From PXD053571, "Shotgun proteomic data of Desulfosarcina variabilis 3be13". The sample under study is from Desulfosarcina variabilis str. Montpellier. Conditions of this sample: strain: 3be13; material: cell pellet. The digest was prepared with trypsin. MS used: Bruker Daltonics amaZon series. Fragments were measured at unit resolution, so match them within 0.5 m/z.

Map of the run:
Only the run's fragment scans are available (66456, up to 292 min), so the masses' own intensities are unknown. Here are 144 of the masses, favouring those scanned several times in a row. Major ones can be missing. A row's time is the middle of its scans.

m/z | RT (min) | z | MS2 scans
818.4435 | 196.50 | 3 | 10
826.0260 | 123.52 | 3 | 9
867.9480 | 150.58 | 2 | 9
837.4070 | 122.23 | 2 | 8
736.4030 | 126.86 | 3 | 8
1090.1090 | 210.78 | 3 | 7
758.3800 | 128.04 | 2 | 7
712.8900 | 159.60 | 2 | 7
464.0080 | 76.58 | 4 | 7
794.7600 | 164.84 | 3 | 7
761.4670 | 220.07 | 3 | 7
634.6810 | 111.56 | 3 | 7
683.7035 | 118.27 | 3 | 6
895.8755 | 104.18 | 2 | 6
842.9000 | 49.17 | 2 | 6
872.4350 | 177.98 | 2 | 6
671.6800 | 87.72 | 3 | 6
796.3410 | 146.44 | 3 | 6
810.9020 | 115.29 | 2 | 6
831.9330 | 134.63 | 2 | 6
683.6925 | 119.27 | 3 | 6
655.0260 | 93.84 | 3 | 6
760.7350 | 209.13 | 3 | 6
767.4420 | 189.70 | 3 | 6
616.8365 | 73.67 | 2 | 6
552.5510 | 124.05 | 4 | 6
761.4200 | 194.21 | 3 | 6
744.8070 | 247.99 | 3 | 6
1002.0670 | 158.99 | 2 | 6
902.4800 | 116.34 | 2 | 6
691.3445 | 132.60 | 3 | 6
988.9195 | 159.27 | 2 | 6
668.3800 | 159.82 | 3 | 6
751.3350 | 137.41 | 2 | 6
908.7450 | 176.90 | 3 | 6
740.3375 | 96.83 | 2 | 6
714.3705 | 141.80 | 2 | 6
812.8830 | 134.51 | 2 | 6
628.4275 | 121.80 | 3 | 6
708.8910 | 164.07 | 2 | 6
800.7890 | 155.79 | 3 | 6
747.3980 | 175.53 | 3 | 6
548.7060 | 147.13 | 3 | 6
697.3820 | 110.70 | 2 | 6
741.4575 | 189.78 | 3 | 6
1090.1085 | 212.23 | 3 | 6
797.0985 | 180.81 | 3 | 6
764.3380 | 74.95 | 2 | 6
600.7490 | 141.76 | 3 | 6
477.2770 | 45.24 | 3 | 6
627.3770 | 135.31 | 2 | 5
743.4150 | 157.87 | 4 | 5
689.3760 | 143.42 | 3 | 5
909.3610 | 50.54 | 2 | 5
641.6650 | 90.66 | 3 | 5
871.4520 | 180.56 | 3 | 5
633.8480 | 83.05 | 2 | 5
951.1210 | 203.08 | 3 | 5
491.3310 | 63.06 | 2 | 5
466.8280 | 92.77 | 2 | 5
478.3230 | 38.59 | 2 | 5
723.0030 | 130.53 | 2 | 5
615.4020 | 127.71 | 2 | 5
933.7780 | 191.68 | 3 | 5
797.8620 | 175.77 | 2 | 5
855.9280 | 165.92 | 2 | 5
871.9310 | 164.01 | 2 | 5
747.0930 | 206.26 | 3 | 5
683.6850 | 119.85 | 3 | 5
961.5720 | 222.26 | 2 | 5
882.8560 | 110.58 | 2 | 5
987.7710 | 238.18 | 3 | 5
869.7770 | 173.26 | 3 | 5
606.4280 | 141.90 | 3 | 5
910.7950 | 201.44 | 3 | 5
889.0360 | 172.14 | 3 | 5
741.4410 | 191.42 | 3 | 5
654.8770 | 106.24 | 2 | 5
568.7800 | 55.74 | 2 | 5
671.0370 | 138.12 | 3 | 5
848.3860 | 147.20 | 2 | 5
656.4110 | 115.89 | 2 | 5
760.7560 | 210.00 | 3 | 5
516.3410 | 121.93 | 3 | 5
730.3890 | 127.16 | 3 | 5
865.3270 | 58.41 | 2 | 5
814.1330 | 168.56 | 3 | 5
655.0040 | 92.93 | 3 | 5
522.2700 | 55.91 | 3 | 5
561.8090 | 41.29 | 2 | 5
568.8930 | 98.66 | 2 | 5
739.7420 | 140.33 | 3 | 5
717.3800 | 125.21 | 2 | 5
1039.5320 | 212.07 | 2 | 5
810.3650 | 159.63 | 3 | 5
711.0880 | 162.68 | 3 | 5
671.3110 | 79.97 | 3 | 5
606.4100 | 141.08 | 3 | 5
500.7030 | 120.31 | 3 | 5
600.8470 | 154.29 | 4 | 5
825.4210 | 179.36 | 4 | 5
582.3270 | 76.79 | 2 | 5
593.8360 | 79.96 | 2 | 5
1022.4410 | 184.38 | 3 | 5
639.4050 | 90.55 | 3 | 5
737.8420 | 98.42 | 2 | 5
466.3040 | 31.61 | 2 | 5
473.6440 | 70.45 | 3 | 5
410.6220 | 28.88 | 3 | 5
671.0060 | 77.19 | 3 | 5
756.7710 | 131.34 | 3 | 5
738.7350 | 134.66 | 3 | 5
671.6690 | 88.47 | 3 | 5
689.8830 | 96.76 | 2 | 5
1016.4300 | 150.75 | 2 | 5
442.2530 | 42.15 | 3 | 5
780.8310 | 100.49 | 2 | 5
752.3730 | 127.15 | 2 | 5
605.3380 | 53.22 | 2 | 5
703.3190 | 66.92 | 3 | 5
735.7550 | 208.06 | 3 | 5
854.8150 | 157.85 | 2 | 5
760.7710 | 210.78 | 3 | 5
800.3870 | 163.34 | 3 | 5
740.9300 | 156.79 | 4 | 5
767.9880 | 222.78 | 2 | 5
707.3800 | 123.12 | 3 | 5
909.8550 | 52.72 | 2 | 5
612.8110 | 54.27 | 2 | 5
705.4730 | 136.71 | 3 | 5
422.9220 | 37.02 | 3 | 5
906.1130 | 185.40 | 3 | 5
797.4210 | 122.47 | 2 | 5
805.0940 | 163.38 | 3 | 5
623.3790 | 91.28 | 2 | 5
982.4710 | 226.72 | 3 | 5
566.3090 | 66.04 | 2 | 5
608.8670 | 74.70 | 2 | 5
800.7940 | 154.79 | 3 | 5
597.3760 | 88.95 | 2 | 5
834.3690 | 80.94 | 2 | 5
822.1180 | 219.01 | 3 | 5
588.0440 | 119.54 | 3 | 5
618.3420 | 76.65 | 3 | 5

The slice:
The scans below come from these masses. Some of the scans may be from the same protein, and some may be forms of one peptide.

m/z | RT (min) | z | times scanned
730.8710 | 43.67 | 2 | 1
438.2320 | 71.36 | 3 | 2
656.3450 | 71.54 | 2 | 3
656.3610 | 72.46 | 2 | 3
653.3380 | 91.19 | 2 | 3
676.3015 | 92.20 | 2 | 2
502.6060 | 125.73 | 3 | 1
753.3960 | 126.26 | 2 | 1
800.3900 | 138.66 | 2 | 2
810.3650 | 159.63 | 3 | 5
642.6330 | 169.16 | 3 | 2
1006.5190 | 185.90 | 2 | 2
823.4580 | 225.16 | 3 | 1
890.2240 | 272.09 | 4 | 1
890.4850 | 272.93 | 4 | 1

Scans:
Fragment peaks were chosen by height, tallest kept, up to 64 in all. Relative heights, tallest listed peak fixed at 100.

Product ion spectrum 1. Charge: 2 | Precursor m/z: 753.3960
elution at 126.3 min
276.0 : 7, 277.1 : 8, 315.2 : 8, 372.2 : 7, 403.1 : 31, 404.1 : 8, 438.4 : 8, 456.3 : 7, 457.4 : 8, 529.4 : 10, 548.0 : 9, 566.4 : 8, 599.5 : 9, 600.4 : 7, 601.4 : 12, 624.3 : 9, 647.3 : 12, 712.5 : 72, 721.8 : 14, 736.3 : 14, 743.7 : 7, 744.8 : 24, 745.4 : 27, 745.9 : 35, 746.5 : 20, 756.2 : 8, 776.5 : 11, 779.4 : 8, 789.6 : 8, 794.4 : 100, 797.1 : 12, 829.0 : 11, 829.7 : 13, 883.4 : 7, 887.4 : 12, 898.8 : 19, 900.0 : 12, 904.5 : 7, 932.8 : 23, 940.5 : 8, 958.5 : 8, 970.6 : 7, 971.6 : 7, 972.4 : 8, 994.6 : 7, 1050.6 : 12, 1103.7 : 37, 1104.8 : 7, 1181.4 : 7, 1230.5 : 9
Candidate: RMDYIDINLGPAK
Probability: 98%
Other contenders: none
Source protein: 5-methyltetrahydrofolate corrinoid/iron sulfur protein methyltransferase (DSCO28_59710, A0A5K7ZYQ6, Desulfosarcina ovata)
Interpreted peaks:
315.2  y3
372.2  y4
403.1  b3
404.1  b3 M+1
566.4  b4
599.5  y6
712.5  y7
776.5  b6-H2O
794.4  b6
940.5  y9
1103.7  y10
1104.8  y10 M+1

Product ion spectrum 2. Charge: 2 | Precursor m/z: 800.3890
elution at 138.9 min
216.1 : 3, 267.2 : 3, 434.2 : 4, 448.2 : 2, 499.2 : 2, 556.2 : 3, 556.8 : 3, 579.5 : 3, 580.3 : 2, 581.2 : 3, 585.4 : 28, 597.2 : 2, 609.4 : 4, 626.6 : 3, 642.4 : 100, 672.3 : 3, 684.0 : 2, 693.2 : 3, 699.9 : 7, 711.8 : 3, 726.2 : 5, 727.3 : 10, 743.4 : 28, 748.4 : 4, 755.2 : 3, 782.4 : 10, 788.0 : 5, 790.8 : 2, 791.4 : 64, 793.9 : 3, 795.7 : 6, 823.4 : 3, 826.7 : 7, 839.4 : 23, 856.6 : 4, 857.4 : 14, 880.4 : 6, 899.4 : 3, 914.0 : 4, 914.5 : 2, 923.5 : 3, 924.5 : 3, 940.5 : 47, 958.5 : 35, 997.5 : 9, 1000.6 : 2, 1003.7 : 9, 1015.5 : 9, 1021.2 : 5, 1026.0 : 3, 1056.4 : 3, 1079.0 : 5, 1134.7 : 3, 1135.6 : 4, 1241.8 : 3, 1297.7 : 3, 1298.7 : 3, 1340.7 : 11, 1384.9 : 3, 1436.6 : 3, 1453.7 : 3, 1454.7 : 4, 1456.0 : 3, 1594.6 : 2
Candidate: NTSYMFITGPEVIK
Probability: 99%
Other contenders: none
Source protein: Propionyl-CoA carboxylase beta chain (DSCW_37230, A0A5K7Z3H6, Desulfosarcina widdelii)
Interpreted peaks:
216.1  b2
448.2  b4-H2O
585.4  y5
597.2  b5
642.4  y6
726.2  b6-H2O
727.3  b6-NH3
743.4  y7
791.4  precursor-H2O 2+
839.4  b7-H2O
856.6  y8
857.4  b7
940.5  b8-H2O
958.5  b8
997.5  b9-H2O
1003.7  y9
1015.5  b9
1134.7  y10
1297.7  y11
1298.7  y11 M+1
1340.7  b12
1436.6  b13-NH3
1453.7  b13

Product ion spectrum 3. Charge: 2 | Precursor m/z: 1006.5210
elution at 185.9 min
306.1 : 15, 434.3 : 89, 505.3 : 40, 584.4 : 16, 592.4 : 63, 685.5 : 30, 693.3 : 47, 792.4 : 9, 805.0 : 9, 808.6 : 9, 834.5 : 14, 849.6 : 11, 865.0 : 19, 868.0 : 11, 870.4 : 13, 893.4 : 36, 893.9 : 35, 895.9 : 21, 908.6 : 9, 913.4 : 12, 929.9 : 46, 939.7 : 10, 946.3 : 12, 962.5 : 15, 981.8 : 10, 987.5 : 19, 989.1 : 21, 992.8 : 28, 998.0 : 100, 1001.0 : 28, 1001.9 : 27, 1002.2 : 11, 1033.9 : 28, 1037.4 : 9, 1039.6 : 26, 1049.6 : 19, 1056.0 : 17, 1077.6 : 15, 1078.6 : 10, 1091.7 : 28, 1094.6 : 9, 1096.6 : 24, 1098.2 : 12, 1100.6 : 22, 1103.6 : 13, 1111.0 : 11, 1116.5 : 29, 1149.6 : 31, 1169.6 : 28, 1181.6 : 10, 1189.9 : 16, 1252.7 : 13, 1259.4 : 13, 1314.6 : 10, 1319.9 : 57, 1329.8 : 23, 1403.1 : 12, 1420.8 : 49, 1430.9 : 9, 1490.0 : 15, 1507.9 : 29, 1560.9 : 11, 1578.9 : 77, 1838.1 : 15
Candidate: ILPLVGQLEQEVTSAQMR
Probability: 99%
Other contenders: none
Source protein: Uncharacterized protein (DSCO28_37020, A0A5K7ZSE8, Desulfosarcina ovata)
Interpreted peaks:
306.1  y2
434.3  y3
505.3  y4
592.4  y5
693.3  y6
792.4  y7
834.5  b8
893.4  y16 2+
998.0  precursor-H2O 2+
1049.6  y9
1091.7  b10
1319.9  b12
1420.8  b13
1507.9  b14
1560.9  b15-H2O
1578.9  b15
1838.1  b17

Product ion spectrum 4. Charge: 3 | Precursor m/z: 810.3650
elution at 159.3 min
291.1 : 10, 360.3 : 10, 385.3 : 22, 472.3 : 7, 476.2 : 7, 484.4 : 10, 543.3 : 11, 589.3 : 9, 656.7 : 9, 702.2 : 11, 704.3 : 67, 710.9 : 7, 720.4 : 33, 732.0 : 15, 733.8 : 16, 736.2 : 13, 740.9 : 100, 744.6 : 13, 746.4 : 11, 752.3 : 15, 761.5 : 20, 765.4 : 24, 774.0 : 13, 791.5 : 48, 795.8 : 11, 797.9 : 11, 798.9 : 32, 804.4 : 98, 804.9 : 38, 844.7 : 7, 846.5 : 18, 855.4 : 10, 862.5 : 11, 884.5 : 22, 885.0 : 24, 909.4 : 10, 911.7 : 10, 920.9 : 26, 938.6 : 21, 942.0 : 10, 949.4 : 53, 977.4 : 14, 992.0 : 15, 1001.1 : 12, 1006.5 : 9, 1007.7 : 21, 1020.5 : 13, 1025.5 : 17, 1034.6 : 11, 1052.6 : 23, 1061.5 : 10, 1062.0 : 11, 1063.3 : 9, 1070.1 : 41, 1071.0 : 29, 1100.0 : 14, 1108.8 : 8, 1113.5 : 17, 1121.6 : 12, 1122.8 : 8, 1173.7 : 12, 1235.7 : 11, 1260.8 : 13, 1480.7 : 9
Candidate: TNC(cam)KEC(cam)GVPTC(cam)LAFAMNLASGK
Probability: 99%
Other contenders: none
Source protein: Corrinoid/iron-sulfur protein large subunit (DSCO28_59720, A0A5K7ZZ20, Desulfosarcina ovata)
Interpreted peaks:
291.1  y3
476.2  a4
589.3  y6
710.9  b12 2+
720.4  y7
740.9  y14 2+
746.4  b13 2+
791.5  y8
804.4  precursor-H2O 3+
846.5  b15-H2O 2+
855.4  b15 2+
920.9  b16 2+
938.6  y9
949.4  b8
1025.5  b18-H2O 2+
1034.6  b18 2+
1070.1  b19 2+
1113.5  b20 2+
1480.7  y14

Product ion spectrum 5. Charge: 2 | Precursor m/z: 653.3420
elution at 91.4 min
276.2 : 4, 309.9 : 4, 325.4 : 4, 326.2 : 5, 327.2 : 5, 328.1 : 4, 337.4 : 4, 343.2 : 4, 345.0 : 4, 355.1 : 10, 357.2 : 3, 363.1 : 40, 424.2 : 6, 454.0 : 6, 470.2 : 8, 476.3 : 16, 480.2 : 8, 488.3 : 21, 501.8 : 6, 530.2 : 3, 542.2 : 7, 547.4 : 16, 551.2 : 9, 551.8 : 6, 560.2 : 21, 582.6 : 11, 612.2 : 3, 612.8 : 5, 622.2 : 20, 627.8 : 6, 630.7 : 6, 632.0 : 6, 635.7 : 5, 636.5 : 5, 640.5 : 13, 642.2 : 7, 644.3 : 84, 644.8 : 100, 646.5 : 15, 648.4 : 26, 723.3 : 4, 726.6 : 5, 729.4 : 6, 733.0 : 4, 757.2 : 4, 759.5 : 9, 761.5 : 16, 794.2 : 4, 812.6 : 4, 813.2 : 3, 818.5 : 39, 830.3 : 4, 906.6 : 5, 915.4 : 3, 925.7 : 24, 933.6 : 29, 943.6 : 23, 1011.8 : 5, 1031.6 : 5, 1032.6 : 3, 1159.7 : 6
Candidate: ADSVDGLTALSEK
Probability: 99%
Other contenders: none
Source protein: Corrinoid/iron-sulfur protein large subunit (DSCO28_59720, A0A5K7ZZ20, Desulfosarcina ovata)
Interpreted peaks:
276.2  y2
355.1  b4-H2O
363.1  y3
470.2  b5-H2O
476.3  y4
488.3  b5
547.4  y5
560.2  y11 2+
640.5  b7-H2O
644.3  precursor-H2O 2+
648.4  y6
759.5  b8
761.5  y7
818.5  y8
830.3  b9
925.7  b10-H2O
933.6  y9
943.6  b10
1159.7  b12

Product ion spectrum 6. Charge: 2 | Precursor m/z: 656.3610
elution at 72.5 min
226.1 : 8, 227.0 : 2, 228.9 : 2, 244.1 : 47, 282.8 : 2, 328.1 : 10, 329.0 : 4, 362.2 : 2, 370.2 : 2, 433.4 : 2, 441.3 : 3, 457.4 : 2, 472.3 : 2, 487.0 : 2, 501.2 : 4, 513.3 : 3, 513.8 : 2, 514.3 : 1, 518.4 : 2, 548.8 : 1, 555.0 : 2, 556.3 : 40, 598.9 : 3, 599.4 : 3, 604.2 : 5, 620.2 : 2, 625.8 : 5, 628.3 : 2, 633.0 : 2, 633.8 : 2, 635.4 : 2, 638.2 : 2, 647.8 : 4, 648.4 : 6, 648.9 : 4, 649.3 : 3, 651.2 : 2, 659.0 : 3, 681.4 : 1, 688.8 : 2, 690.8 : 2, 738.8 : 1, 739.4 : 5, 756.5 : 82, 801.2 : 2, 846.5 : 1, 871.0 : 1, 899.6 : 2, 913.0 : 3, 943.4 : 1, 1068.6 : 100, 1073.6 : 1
Candidate: DLVLDPGSRDPK
Probability: 99%
Other contenders: none
Source protein: Corrinoid/iron-sulfur protein large subunit (DSCO28_59720, A0A5K7ZZ20, Desulfosarcina ovata)
Interpreted peaks:
226.1  y2-H2O
228.9  b2
244.1  y2
328.1  b3
441.3  b4
556.3  b5
598.9  y11 2+
739.4  y7-NH3
756.5  y7
1068.6  b10

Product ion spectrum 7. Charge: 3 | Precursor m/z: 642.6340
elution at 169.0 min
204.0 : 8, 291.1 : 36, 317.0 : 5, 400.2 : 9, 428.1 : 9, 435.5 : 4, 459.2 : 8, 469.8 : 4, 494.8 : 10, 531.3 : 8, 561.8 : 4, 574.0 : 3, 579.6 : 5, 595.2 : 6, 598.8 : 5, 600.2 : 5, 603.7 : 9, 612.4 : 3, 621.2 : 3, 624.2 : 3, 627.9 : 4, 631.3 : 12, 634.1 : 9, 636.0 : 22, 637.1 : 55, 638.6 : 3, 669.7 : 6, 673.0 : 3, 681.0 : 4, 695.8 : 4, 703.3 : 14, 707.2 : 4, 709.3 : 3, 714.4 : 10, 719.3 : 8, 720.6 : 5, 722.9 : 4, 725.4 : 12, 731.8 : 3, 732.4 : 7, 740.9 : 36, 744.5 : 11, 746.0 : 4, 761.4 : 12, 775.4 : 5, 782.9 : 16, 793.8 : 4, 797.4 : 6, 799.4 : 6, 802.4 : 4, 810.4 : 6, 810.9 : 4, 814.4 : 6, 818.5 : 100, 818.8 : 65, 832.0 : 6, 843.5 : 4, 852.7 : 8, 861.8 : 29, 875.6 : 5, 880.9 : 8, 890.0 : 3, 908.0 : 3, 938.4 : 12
Against scan 4, this peptide measures about 503.19 Da lighter. Shared peaks include that scan's y3, y9 and y14 2+. Shifted by that mass, divided by the ion's charge: scan 4's b13 2+ to 494.8 (b9 2+ here), b15 2+ to 603.7 (b11 2+ here), b18 2+ to 782.9 (b14 2+ here), b19 2+ to 818.5 (b15 2+ here), b20 2+ to 861.8 (b16 2+ here).
Candidate: EC(cam)GVPTC(cam)LAFAMNLASGK
Probability: 90%
Other contenders: none
Source protein: Corrinoid/iron-sulfur protein large subunit (DSCO28_59720, A0A5K7ZZ20, Desulfosarcina ovata)
Interpreted peaks:
204.0  y2
291.1  y3
428.1  b4-H2O
469.8  y9 2+
494.8  b9 2+
561.8  y11 2+
603.7  b11 2+
703.3  y7-NH3
740.9  y14 2+
782.9  b14 2+
818.5  b15 2+
852.7  b16-H2O 2+
861.8  b16 2+
938.4  y9

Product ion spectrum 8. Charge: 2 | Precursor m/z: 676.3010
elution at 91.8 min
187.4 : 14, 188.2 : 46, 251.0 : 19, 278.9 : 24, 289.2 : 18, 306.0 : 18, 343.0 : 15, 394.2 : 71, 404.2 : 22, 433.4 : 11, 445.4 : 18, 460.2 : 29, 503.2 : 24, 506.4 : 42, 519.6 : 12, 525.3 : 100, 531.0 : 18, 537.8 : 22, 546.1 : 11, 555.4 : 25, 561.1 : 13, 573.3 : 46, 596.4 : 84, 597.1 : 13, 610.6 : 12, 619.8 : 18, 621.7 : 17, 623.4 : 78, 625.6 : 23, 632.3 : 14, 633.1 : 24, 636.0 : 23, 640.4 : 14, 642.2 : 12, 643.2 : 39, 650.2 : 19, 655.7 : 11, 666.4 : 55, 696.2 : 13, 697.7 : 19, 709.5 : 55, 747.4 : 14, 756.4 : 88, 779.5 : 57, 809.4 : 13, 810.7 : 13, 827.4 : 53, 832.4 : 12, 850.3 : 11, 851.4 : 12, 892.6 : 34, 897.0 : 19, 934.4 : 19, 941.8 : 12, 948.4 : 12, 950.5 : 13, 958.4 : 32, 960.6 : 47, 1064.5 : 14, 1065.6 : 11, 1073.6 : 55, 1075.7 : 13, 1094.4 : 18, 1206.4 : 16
Candidate: DYGGSYLAMC(cam)SK
Probability: 90%
Other contenders: none
Source protein: Propionyl-CoA carboxylase beta chain (DSCW_37230, A0A5K7Z3H6, Desulfosarcina widdelii)
Interpreted peaks:
394.2  y3
525.3  y4
596.4  y5
643.2  b6
709.5  y6
756.4  b7
809.4  b8-H2O
827.4  b8
958.4  b9
1073.6  y10

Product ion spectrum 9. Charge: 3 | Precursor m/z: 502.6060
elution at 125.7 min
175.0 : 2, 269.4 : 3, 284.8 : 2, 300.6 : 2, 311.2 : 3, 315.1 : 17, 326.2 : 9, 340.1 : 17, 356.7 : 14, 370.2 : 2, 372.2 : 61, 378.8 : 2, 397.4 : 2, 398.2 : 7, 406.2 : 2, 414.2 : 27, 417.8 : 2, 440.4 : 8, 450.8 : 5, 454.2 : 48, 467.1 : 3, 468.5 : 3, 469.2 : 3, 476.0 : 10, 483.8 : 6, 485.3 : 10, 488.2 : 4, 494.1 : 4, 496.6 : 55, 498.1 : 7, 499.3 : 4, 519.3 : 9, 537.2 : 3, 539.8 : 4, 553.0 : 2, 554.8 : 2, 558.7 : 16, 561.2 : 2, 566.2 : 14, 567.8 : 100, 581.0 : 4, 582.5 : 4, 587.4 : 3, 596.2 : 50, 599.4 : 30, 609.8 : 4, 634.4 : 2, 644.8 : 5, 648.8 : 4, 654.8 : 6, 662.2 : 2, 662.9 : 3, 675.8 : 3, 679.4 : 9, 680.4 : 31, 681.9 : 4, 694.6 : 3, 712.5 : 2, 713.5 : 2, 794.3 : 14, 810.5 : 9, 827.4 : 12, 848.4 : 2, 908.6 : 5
Same neutral mass as scan 1, in a different charge state. Shared peaks include that scan's b4, b6, y3, y4, y6 and y7.
Candidate: RMDYIDINLGPAK
Probability: 99%
Other contenders: none
Source protein: 5-methyltetrahydrofolate corrinoid/iron sulfur protein methyltransferase (DSCO28_59710, A0A5K7ZYQ6, Desulfosarcina ovata)
Interpreted peaks:
315.1  y3
340.1  b5 2+
356.7  y7 2+
372.2  y4
414.2  y8 2+
454.2  b7 2+
485.3  y5
496.6  precursor-H2O 3+
558.7  b9-H2O 2+
566.2  b4
567.8  b9 2+
596.2  b10 2+
599.4  y6
609.8  y11 2+
644.8  b11 2+
679.4  b5
680.4  b12 2+
712.5  y7
794.3  b6
810.5  y8-NH3
827.4  y8

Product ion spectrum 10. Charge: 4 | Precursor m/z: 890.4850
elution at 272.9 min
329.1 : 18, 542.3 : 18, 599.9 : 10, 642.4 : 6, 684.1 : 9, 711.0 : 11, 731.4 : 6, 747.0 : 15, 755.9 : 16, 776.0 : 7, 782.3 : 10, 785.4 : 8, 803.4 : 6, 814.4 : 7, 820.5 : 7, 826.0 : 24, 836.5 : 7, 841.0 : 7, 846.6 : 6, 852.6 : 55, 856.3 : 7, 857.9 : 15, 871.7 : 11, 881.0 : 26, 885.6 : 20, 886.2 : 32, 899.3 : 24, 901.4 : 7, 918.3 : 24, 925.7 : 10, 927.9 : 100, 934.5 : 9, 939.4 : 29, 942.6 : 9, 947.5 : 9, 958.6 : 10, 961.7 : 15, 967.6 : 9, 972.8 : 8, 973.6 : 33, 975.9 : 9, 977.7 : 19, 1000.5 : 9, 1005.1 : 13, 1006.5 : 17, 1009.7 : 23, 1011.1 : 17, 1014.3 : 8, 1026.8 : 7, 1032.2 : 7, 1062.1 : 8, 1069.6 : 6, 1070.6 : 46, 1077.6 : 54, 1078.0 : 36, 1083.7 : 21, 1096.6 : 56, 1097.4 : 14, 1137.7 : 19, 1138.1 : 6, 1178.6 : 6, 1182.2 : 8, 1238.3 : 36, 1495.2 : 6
Candidate: IKHQEIVIPGYAAAIVGDVEEELPGWTITVGPR at M+1
Probability: 85%
Other contenders: none
Source protein: a variant or close relative of Corrinoid/iron-sulfur protein large subunit (DSCO28_59720, A0A5K7ZZ20, Desulfosarcina ovata)
Interpreted peaks:
329.1  y3
542.3  y10 2+
642.4  y6
711.0  b13 2+
731.4  b6-H2O
820.5  a7
826.0  b23 3+
852.6  b16 2+
881.0  b17 2+
899.3  y16 2+
927.9  y17 2+
939.4  b26 3+
961.7  b8
977.7  y18 2+
1069.6  y20 2+
1077.6  b30 3+
1083.7  y10
1096.6  b31 3+
1178.6  y11-H2O
1238.3  b23 2+

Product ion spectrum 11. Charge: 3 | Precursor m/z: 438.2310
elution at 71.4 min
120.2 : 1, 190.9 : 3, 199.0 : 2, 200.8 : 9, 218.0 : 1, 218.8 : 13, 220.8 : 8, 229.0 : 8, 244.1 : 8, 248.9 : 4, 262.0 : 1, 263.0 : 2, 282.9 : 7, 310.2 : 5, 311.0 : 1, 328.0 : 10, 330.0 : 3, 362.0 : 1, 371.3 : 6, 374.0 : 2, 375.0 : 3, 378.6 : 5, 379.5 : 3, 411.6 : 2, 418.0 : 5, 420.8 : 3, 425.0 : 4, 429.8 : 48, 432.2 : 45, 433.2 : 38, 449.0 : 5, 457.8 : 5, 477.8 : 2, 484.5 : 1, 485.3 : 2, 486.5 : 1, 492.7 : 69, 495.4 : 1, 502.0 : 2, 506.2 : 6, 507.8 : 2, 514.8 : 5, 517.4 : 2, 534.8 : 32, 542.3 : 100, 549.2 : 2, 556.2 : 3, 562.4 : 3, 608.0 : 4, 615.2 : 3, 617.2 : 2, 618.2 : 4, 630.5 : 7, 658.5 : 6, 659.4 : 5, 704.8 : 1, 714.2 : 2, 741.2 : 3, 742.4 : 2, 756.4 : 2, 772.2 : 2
Candidate: DLVLDPGSRDPK at M+1
Probability: 98%
Other contenders: none
Source protein: Corrinoid/iron-sulfur protein large subunit (DSCO28_59720, A0A5K7ZZ20, Desulfosarcina ovata)
Interpreted peaks:
200.8  a2
229.0  b2
244.1  y2
328.0  b3
378.6  y7 2+
432.2  precursor-H2O 3+
492.7  y9 2+
534.8  b10 2+
542.3  y10 2+
556.2  b5

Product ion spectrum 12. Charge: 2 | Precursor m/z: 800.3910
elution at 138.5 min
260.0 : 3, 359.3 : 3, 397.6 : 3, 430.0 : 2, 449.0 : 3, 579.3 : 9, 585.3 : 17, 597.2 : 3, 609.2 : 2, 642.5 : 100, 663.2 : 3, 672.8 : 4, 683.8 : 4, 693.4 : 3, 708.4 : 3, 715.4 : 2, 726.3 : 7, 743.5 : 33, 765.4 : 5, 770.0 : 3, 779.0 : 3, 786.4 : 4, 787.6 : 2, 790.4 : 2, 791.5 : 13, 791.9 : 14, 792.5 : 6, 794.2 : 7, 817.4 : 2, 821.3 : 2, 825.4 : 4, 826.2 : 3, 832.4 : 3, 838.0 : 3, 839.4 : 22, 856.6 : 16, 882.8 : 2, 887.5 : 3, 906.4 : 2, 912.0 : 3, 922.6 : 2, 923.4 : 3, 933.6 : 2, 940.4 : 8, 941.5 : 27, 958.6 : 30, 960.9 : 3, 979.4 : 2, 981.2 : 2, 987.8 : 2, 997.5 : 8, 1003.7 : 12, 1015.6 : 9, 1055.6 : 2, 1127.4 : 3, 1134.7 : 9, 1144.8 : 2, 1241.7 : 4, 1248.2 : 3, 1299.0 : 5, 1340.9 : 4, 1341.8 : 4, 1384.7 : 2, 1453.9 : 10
Same precursor as scan 2 and at about the same time. Shared peaks include scan 2's b9, b13, y5, y6, y7, y8, y9 and y10.
Candidate: NTSYMFITGPEVIK
Probability: 99%
Other contenders: none
Source protein: Propionyl-CoA carboxylase beta chain (DSCW_37230, A0A5K7Z3H6, Desulfosarcina widdelii)
Interpreted peaks:
359.3  y3
579.3  b5-H2O
585.3  y5
642.5  y6
726.3  b6-H2O
743.5  y7
791.5  precursor-H2O 2+
839.4  b7-H2O
856.6  y8
940.4  b8-H2O
941.5  b8-NH3
958.6  b8
997.5  b9-H2O
1003.7  y9
1015.6  b9
1134.7  y10
1241.7  b11
1384.7  y12
1453.9  b13

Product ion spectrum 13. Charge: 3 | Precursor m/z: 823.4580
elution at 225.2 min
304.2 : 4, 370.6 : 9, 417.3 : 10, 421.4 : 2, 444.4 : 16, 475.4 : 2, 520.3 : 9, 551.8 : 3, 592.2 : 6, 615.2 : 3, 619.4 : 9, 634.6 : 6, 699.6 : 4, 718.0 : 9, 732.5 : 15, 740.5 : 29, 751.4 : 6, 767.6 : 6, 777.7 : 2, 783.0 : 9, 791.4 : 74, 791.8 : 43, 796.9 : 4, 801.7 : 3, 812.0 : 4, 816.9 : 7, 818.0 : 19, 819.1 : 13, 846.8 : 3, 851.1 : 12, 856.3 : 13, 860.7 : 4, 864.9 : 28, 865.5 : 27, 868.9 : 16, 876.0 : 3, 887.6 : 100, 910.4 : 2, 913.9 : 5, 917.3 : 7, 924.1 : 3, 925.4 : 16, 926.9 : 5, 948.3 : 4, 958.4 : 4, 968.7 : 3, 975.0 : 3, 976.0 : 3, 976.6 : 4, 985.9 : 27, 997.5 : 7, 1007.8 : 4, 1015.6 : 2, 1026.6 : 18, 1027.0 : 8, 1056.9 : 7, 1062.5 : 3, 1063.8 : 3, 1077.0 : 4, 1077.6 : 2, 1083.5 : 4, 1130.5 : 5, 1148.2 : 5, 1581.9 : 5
Candidate: YGSIVVLSDFTGENVFPLLLER
Probability: 99%
Other contenders: none
Source protein: Corrinoid/iron-sulfur protein large subunit (DSCO28_59720, A0A5K7ZZ20, Desulfosarcina ovata)
Interpreted peaks:
304.2  y2
370.6  y6 2+
417.3  y3
444.4  y7 2+
520.3  b5
619.4  b6
732.5  b7
740.5  y6
791.4  b15 2+
864.9  b16 2+
868.9  y15 2+
887.6  y7
925.4  y16 2+
968.7  y8-H2O
975.0  y17 2+
1015.6  y18-H2O 2+
1026.6  b19 2+
1581.9  b15

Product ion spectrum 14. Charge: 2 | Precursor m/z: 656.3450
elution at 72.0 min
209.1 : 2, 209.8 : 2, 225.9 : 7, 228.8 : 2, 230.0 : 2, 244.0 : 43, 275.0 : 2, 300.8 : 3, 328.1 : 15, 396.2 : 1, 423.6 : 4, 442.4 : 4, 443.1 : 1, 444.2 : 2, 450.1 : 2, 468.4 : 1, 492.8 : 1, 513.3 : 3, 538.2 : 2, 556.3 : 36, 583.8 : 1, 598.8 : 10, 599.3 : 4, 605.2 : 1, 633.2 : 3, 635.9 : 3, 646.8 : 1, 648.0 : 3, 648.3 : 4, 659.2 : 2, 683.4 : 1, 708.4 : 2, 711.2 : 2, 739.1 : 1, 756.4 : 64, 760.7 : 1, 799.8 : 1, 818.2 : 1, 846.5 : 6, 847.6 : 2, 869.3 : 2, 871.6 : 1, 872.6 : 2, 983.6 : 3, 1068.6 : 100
Same precursor as scan 6 and at about the same time. Shared peaks include scan 6's b2, b3, b5, b10, y2, y7 and y11 2+.
Candidate: DLVLDPGSRDPK
Probability: 99%
Other contenders: none
Source protein: Corrinoid/iron-sulfur protein large subunit (DSCO28_59720, A0A5K7ZZ20, Desulfosarcina ovata)
Interpreted peaks:
225.9  y2-H2O
228.8  b2
244.0  y2
328.1  b3
556.3  b5
598.8  y11 2+
659.2  y6
756.4  y7
1068.6  b10

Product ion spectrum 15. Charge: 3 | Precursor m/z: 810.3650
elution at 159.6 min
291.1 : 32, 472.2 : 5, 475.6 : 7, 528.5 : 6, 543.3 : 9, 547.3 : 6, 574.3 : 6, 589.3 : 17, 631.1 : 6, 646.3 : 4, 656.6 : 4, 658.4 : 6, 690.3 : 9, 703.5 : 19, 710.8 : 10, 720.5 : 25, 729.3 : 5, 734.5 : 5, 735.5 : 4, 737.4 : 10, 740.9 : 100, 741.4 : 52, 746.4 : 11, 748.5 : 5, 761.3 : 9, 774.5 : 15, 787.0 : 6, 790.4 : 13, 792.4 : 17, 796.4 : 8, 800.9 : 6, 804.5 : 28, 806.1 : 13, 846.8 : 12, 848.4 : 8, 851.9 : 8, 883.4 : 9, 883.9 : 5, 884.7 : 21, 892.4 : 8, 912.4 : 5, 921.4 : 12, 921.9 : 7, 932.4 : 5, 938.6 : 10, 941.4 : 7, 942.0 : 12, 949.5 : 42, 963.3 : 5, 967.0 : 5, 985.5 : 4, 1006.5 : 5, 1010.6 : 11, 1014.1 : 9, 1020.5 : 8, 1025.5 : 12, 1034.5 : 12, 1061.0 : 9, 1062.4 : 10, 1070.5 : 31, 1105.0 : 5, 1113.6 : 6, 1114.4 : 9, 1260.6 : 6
The same precursor as scan 4 and at about the same time. Shared peaks include that scan's b13 2+, b18 2+, b20 2+, y3, y6, y7, y9 and y14 2+.
Candidate: TNC(cam)KEC(cam)GVPTC(cam)LAFAMNLASGK
Probability: 99%
Other contenders: none
Source protein: Corrinoid/iron-sulfur protein large subunit (DSCO28_59720, A0A5K7ZZ20, Desulfosarcina ovata)
Interpreted peaks:
291.1  y3
574.3  b10 2+
589.3  y6
703.5  y7-NH3
710.8  b12 2+
720.5  y7
737.4  b13-H2O 2+
740.9  y14 2+
746.4  b13 2+
774.5  y8-NH3
790.4  y15 2+
804.5  precursor-H2O 3+
932.4  b8-NH3
938.6  y9
949.5  b8
1025.5  b18-H2O 2+
1034.5  b18 2+
1061.0  b19-H2O 2+
1113.6  b20 2+

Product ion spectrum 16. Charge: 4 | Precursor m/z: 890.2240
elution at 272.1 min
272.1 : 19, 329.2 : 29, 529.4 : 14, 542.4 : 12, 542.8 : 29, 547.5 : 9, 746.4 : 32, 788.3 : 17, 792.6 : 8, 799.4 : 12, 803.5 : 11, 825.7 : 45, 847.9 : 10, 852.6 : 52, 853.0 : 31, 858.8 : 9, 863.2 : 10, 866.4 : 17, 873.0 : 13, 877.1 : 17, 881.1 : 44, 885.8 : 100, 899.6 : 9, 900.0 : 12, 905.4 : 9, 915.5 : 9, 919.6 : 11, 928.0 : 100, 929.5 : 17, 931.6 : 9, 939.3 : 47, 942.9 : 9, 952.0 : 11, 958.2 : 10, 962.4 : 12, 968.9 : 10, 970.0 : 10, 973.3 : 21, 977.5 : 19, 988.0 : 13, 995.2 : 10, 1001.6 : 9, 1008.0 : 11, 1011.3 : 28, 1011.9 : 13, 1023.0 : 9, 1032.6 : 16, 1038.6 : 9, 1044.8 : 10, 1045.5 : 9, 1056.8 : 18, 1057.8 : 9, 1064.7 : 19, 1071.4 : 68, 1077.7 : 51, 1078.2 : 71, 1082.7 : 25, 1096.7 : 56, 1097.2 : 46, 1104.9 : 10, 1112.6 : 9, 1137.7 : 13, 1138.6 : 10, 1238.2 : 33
Candidate: IKHQEIVIPGYAAAIVGDVEEELPGWTITVGPR
Probability: 90%
Other contenders: none
Source protein: a variant or close relative of Corrinoid/iron-sulfur protein large subunit (DSCO28_59720, A0A5K7ZZ20, Desulfosarcina ovata)
Interpreted peaks:
272.1  y2
329.2  y3
529.4  y5
542.4  y10 2+
746.4  b14 2+
788.3  b22 3+
792.6  y14 2+
825.7  b23 3+
852.6  b16 2+
881.1  b17 2+
885.8  precursor-H2O 4+
899.6  y16 2+
928.0  y17 2+
929.5  y8
977.5  y18 2+
988.0  b19 2+
1104.9  y21 2+
1238.2  b23 2+

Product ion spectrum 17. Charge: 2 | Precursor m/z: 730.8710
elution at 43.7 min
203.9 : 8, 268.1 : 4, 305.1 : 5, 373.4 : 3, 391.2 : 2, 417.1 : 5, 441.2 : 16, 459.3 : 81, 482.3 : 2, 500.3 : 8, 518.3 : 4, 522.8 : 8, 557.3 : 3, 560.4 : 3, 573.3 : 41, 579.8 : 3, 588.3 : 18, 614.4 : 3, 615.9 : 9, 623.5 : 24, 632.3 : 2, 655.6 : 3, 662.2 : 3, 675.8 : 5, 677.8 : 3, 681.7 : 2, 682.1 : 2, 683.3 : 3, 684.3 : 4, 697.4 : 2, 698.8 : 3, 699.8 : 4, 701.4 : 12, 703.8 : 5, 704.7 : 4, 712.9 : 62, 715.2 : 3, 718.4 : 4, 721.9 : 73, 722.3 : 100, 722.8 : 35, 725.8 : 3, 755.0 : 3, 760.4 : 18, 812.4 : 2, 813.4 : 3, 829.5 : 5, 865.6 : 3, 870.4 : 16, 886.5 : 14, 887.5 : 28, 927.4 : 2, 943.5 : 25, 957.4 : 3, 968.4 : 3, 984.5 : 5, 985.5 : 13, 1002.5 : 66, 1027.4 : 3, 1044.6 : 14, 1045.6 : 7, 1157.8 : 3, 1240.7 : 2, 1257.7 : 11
Candidate: ITAMTGGQQNPGTGK
Probability: 99%
Other contenders: none
Source protein: Indolepyruvate oxidoreductase subunit IorA (iorA-1_1, A0A5K7ZRB4, Desulfosarcina ovata)
Interpreted peaks:
417.1  b4
441.2  y5-H2O
459.3  y5
500.3  b5-H2O
518.3  b5
522.8  y11 2+
557.3  b6-H2O
573.3  y6
588.3  y12 2+
614.4  b7-H2O
632.3  b7
684.3  y7-NH3
701.4  y7
722.3  precursor-H2O 2+
760.4  b8
812.4  y8-NH3
829.5  y8
870.4  b9-H2O
886.5  y9
943.5  y10
984.5  b10-H2O
985.5  b10-NH3
1002.5  b10
1044.6  y11
1045.6  y11 M+1
1240.7  b13-NH3
1257.7  b13

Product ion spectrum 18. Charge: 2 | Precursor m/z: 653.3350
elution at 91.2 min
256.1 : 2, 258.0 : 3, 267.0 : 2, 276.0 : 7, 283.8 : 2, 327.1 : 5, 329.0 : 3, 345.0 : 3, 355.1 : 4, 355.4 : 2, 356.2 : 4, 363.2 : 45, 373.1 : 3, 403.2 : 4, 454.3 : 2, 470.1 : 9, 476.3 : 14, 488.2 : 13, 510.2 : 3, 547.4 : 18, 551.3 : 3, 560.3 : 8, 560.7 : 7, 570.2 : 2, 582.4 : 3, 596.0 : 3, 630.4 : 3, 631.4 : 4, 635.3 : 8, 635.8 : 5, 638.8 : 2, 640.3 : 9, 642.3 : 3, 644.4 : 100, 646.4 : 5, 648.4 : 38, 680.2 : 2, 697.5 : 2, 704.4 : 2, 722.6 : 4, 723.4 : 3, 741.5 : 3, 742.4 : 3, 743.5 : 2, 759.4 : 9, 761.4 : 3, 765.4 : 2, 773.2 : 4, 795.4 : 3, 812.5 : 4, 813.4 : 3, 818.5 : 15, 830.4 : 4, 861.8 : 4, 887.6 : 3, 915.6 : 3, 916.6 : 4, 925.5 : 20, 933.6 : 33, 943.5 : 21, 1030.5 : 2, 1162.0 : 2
The same precursor as scan 5 and at about the same time. Recurring here: scan 5's b10, y3, y4, y5, y6, y7, y8 and y9.
Candidate: ADSVDGLTALSEK
Probability: 99%
Other contenders: none
Source protein: Corrinoid/iron-sulfur protein large subunit (DSCO28_59720, A0A5K7ZZ20, Desulfosarcina ovata)
Interpreted peaks:
256.1  b3-H2O
363.2  y3
470.1  b5-H2O
476.3  y4
488.2  b5
547.4  y5
631.4  y6-NH3
640.3  b7-H2O
644.4  precursor-H2O 2+
648.4  y6
759.4  b8
761.4  y7
812.5  b9-H2O
818.5  y8
830.4  b9
916.6  y9-NH3
925.5  b10-H2O
933.6  y9
943.5  b10
1030.5  b11

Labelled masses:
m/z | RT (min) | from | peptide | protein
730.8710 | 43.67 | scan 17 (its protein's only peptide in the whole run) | ITAMTGGQQNPGTGK | Indolepyruvate oxidoreductase subunit IorA (A0A5K7ZRB4) (rests on one peptide)
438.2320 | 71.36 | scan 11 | DLVLDPGSRDPK at M+1 | Corrinoid/iron-sulfur protein large subunit (A0A5K7ZZ20)
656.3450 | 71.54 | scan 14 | DLVLDPGSRDPK | Corrinoid/iron-sulfur protein large subunit (A0A5K7ZZ20)
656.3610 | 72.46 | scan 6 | DLVLDPGSRDPK | Corrinoid/iron-sulfur protein large subunit (A0A5K7ZZ20)
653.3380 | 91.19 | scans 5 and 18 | ADSVDGLTALSEK | Corrinoid/iron-sulfur protein large subunit (A0A5K7ZZ20)
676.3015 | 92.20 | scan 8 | DYGGSYLAMC(cam)SK | Propionyl-CoA carboxylase beta chain (A0A5K7Z3H6)
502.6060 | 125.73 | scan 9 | RMDYIDINLGPAK | 5-methyltetrahydrofolate corrinoid/iron sulfur protein methyltransferase (A0A5K7ZYQ6)
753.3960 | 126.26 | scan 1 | RMDYIDINLGPAK | 5-methyltetrahydrofolate corrinoid/iron sulfur protein methyltransferase (A0A5K7ZYQ6)
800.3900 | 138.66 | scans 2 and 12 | NTSYMFITGPEVIK | Propionyl-CoA carboxylase beta chain (A0A5K7Z3H6)
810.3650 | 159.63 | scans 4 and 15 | TNC(cam)KEC(cam)GVPTC(cam)LAFAMNLASGK | Corrinoid/iron-sulfur protein large subunit (A0A5K7ZZ20)
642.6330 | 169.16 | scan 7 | EC(cam)GVPTC(cam)LAFAMNLASGK | Corrinoid/iron-sulfur protein large subunit (A0A5K7ZZ20)
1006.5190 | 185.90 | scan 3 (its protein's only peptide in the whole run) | ILPLVGQLEQEVTSAQMR | Uncharacterized protein (A0A5K7ZSE8) (rests on one peptide)
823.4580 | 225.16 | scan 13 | YGSIVVLSDFTGENVFPLLLER | Corrinoid/iron-sulfur protein large subunit (A0A5K7ZZ20)
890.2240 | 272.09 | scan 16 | IKHQEIVIPGYAAAIVGDVEEELPGWTITVGPR | a variant or close relative of Corrinoid/iron-sulfur protein large subunit (A0A5K7ZZ20)
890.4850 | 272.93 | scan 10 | IKHQEIVIPGYAAAIVGDVEEELPGWTITVGPR at M+1 | a variant or close relative of Corrinoid/iron-sulfur protein large subunit (A0A5K7ZZ20)

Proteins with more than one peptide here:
- Scans 2, 8 and 12: 2 peptides of Propionyl-CoA carboxylase beta chain (DSCW_37230, A0A5K7Z3H6, Desulfosarcina widdelii). These scans cover residues 189-202 and 404-415 of its 517 residues.
- Scans 4, 5, 6, 7, 10, 11, 13, 14, 15, 16 and 18: 6 peptides of Corrinoid/iron-sulfur protein large subunit (DSCO28_59720, A0A5K7ZZ20, Desulfosarcina ovata) or of its close relatives.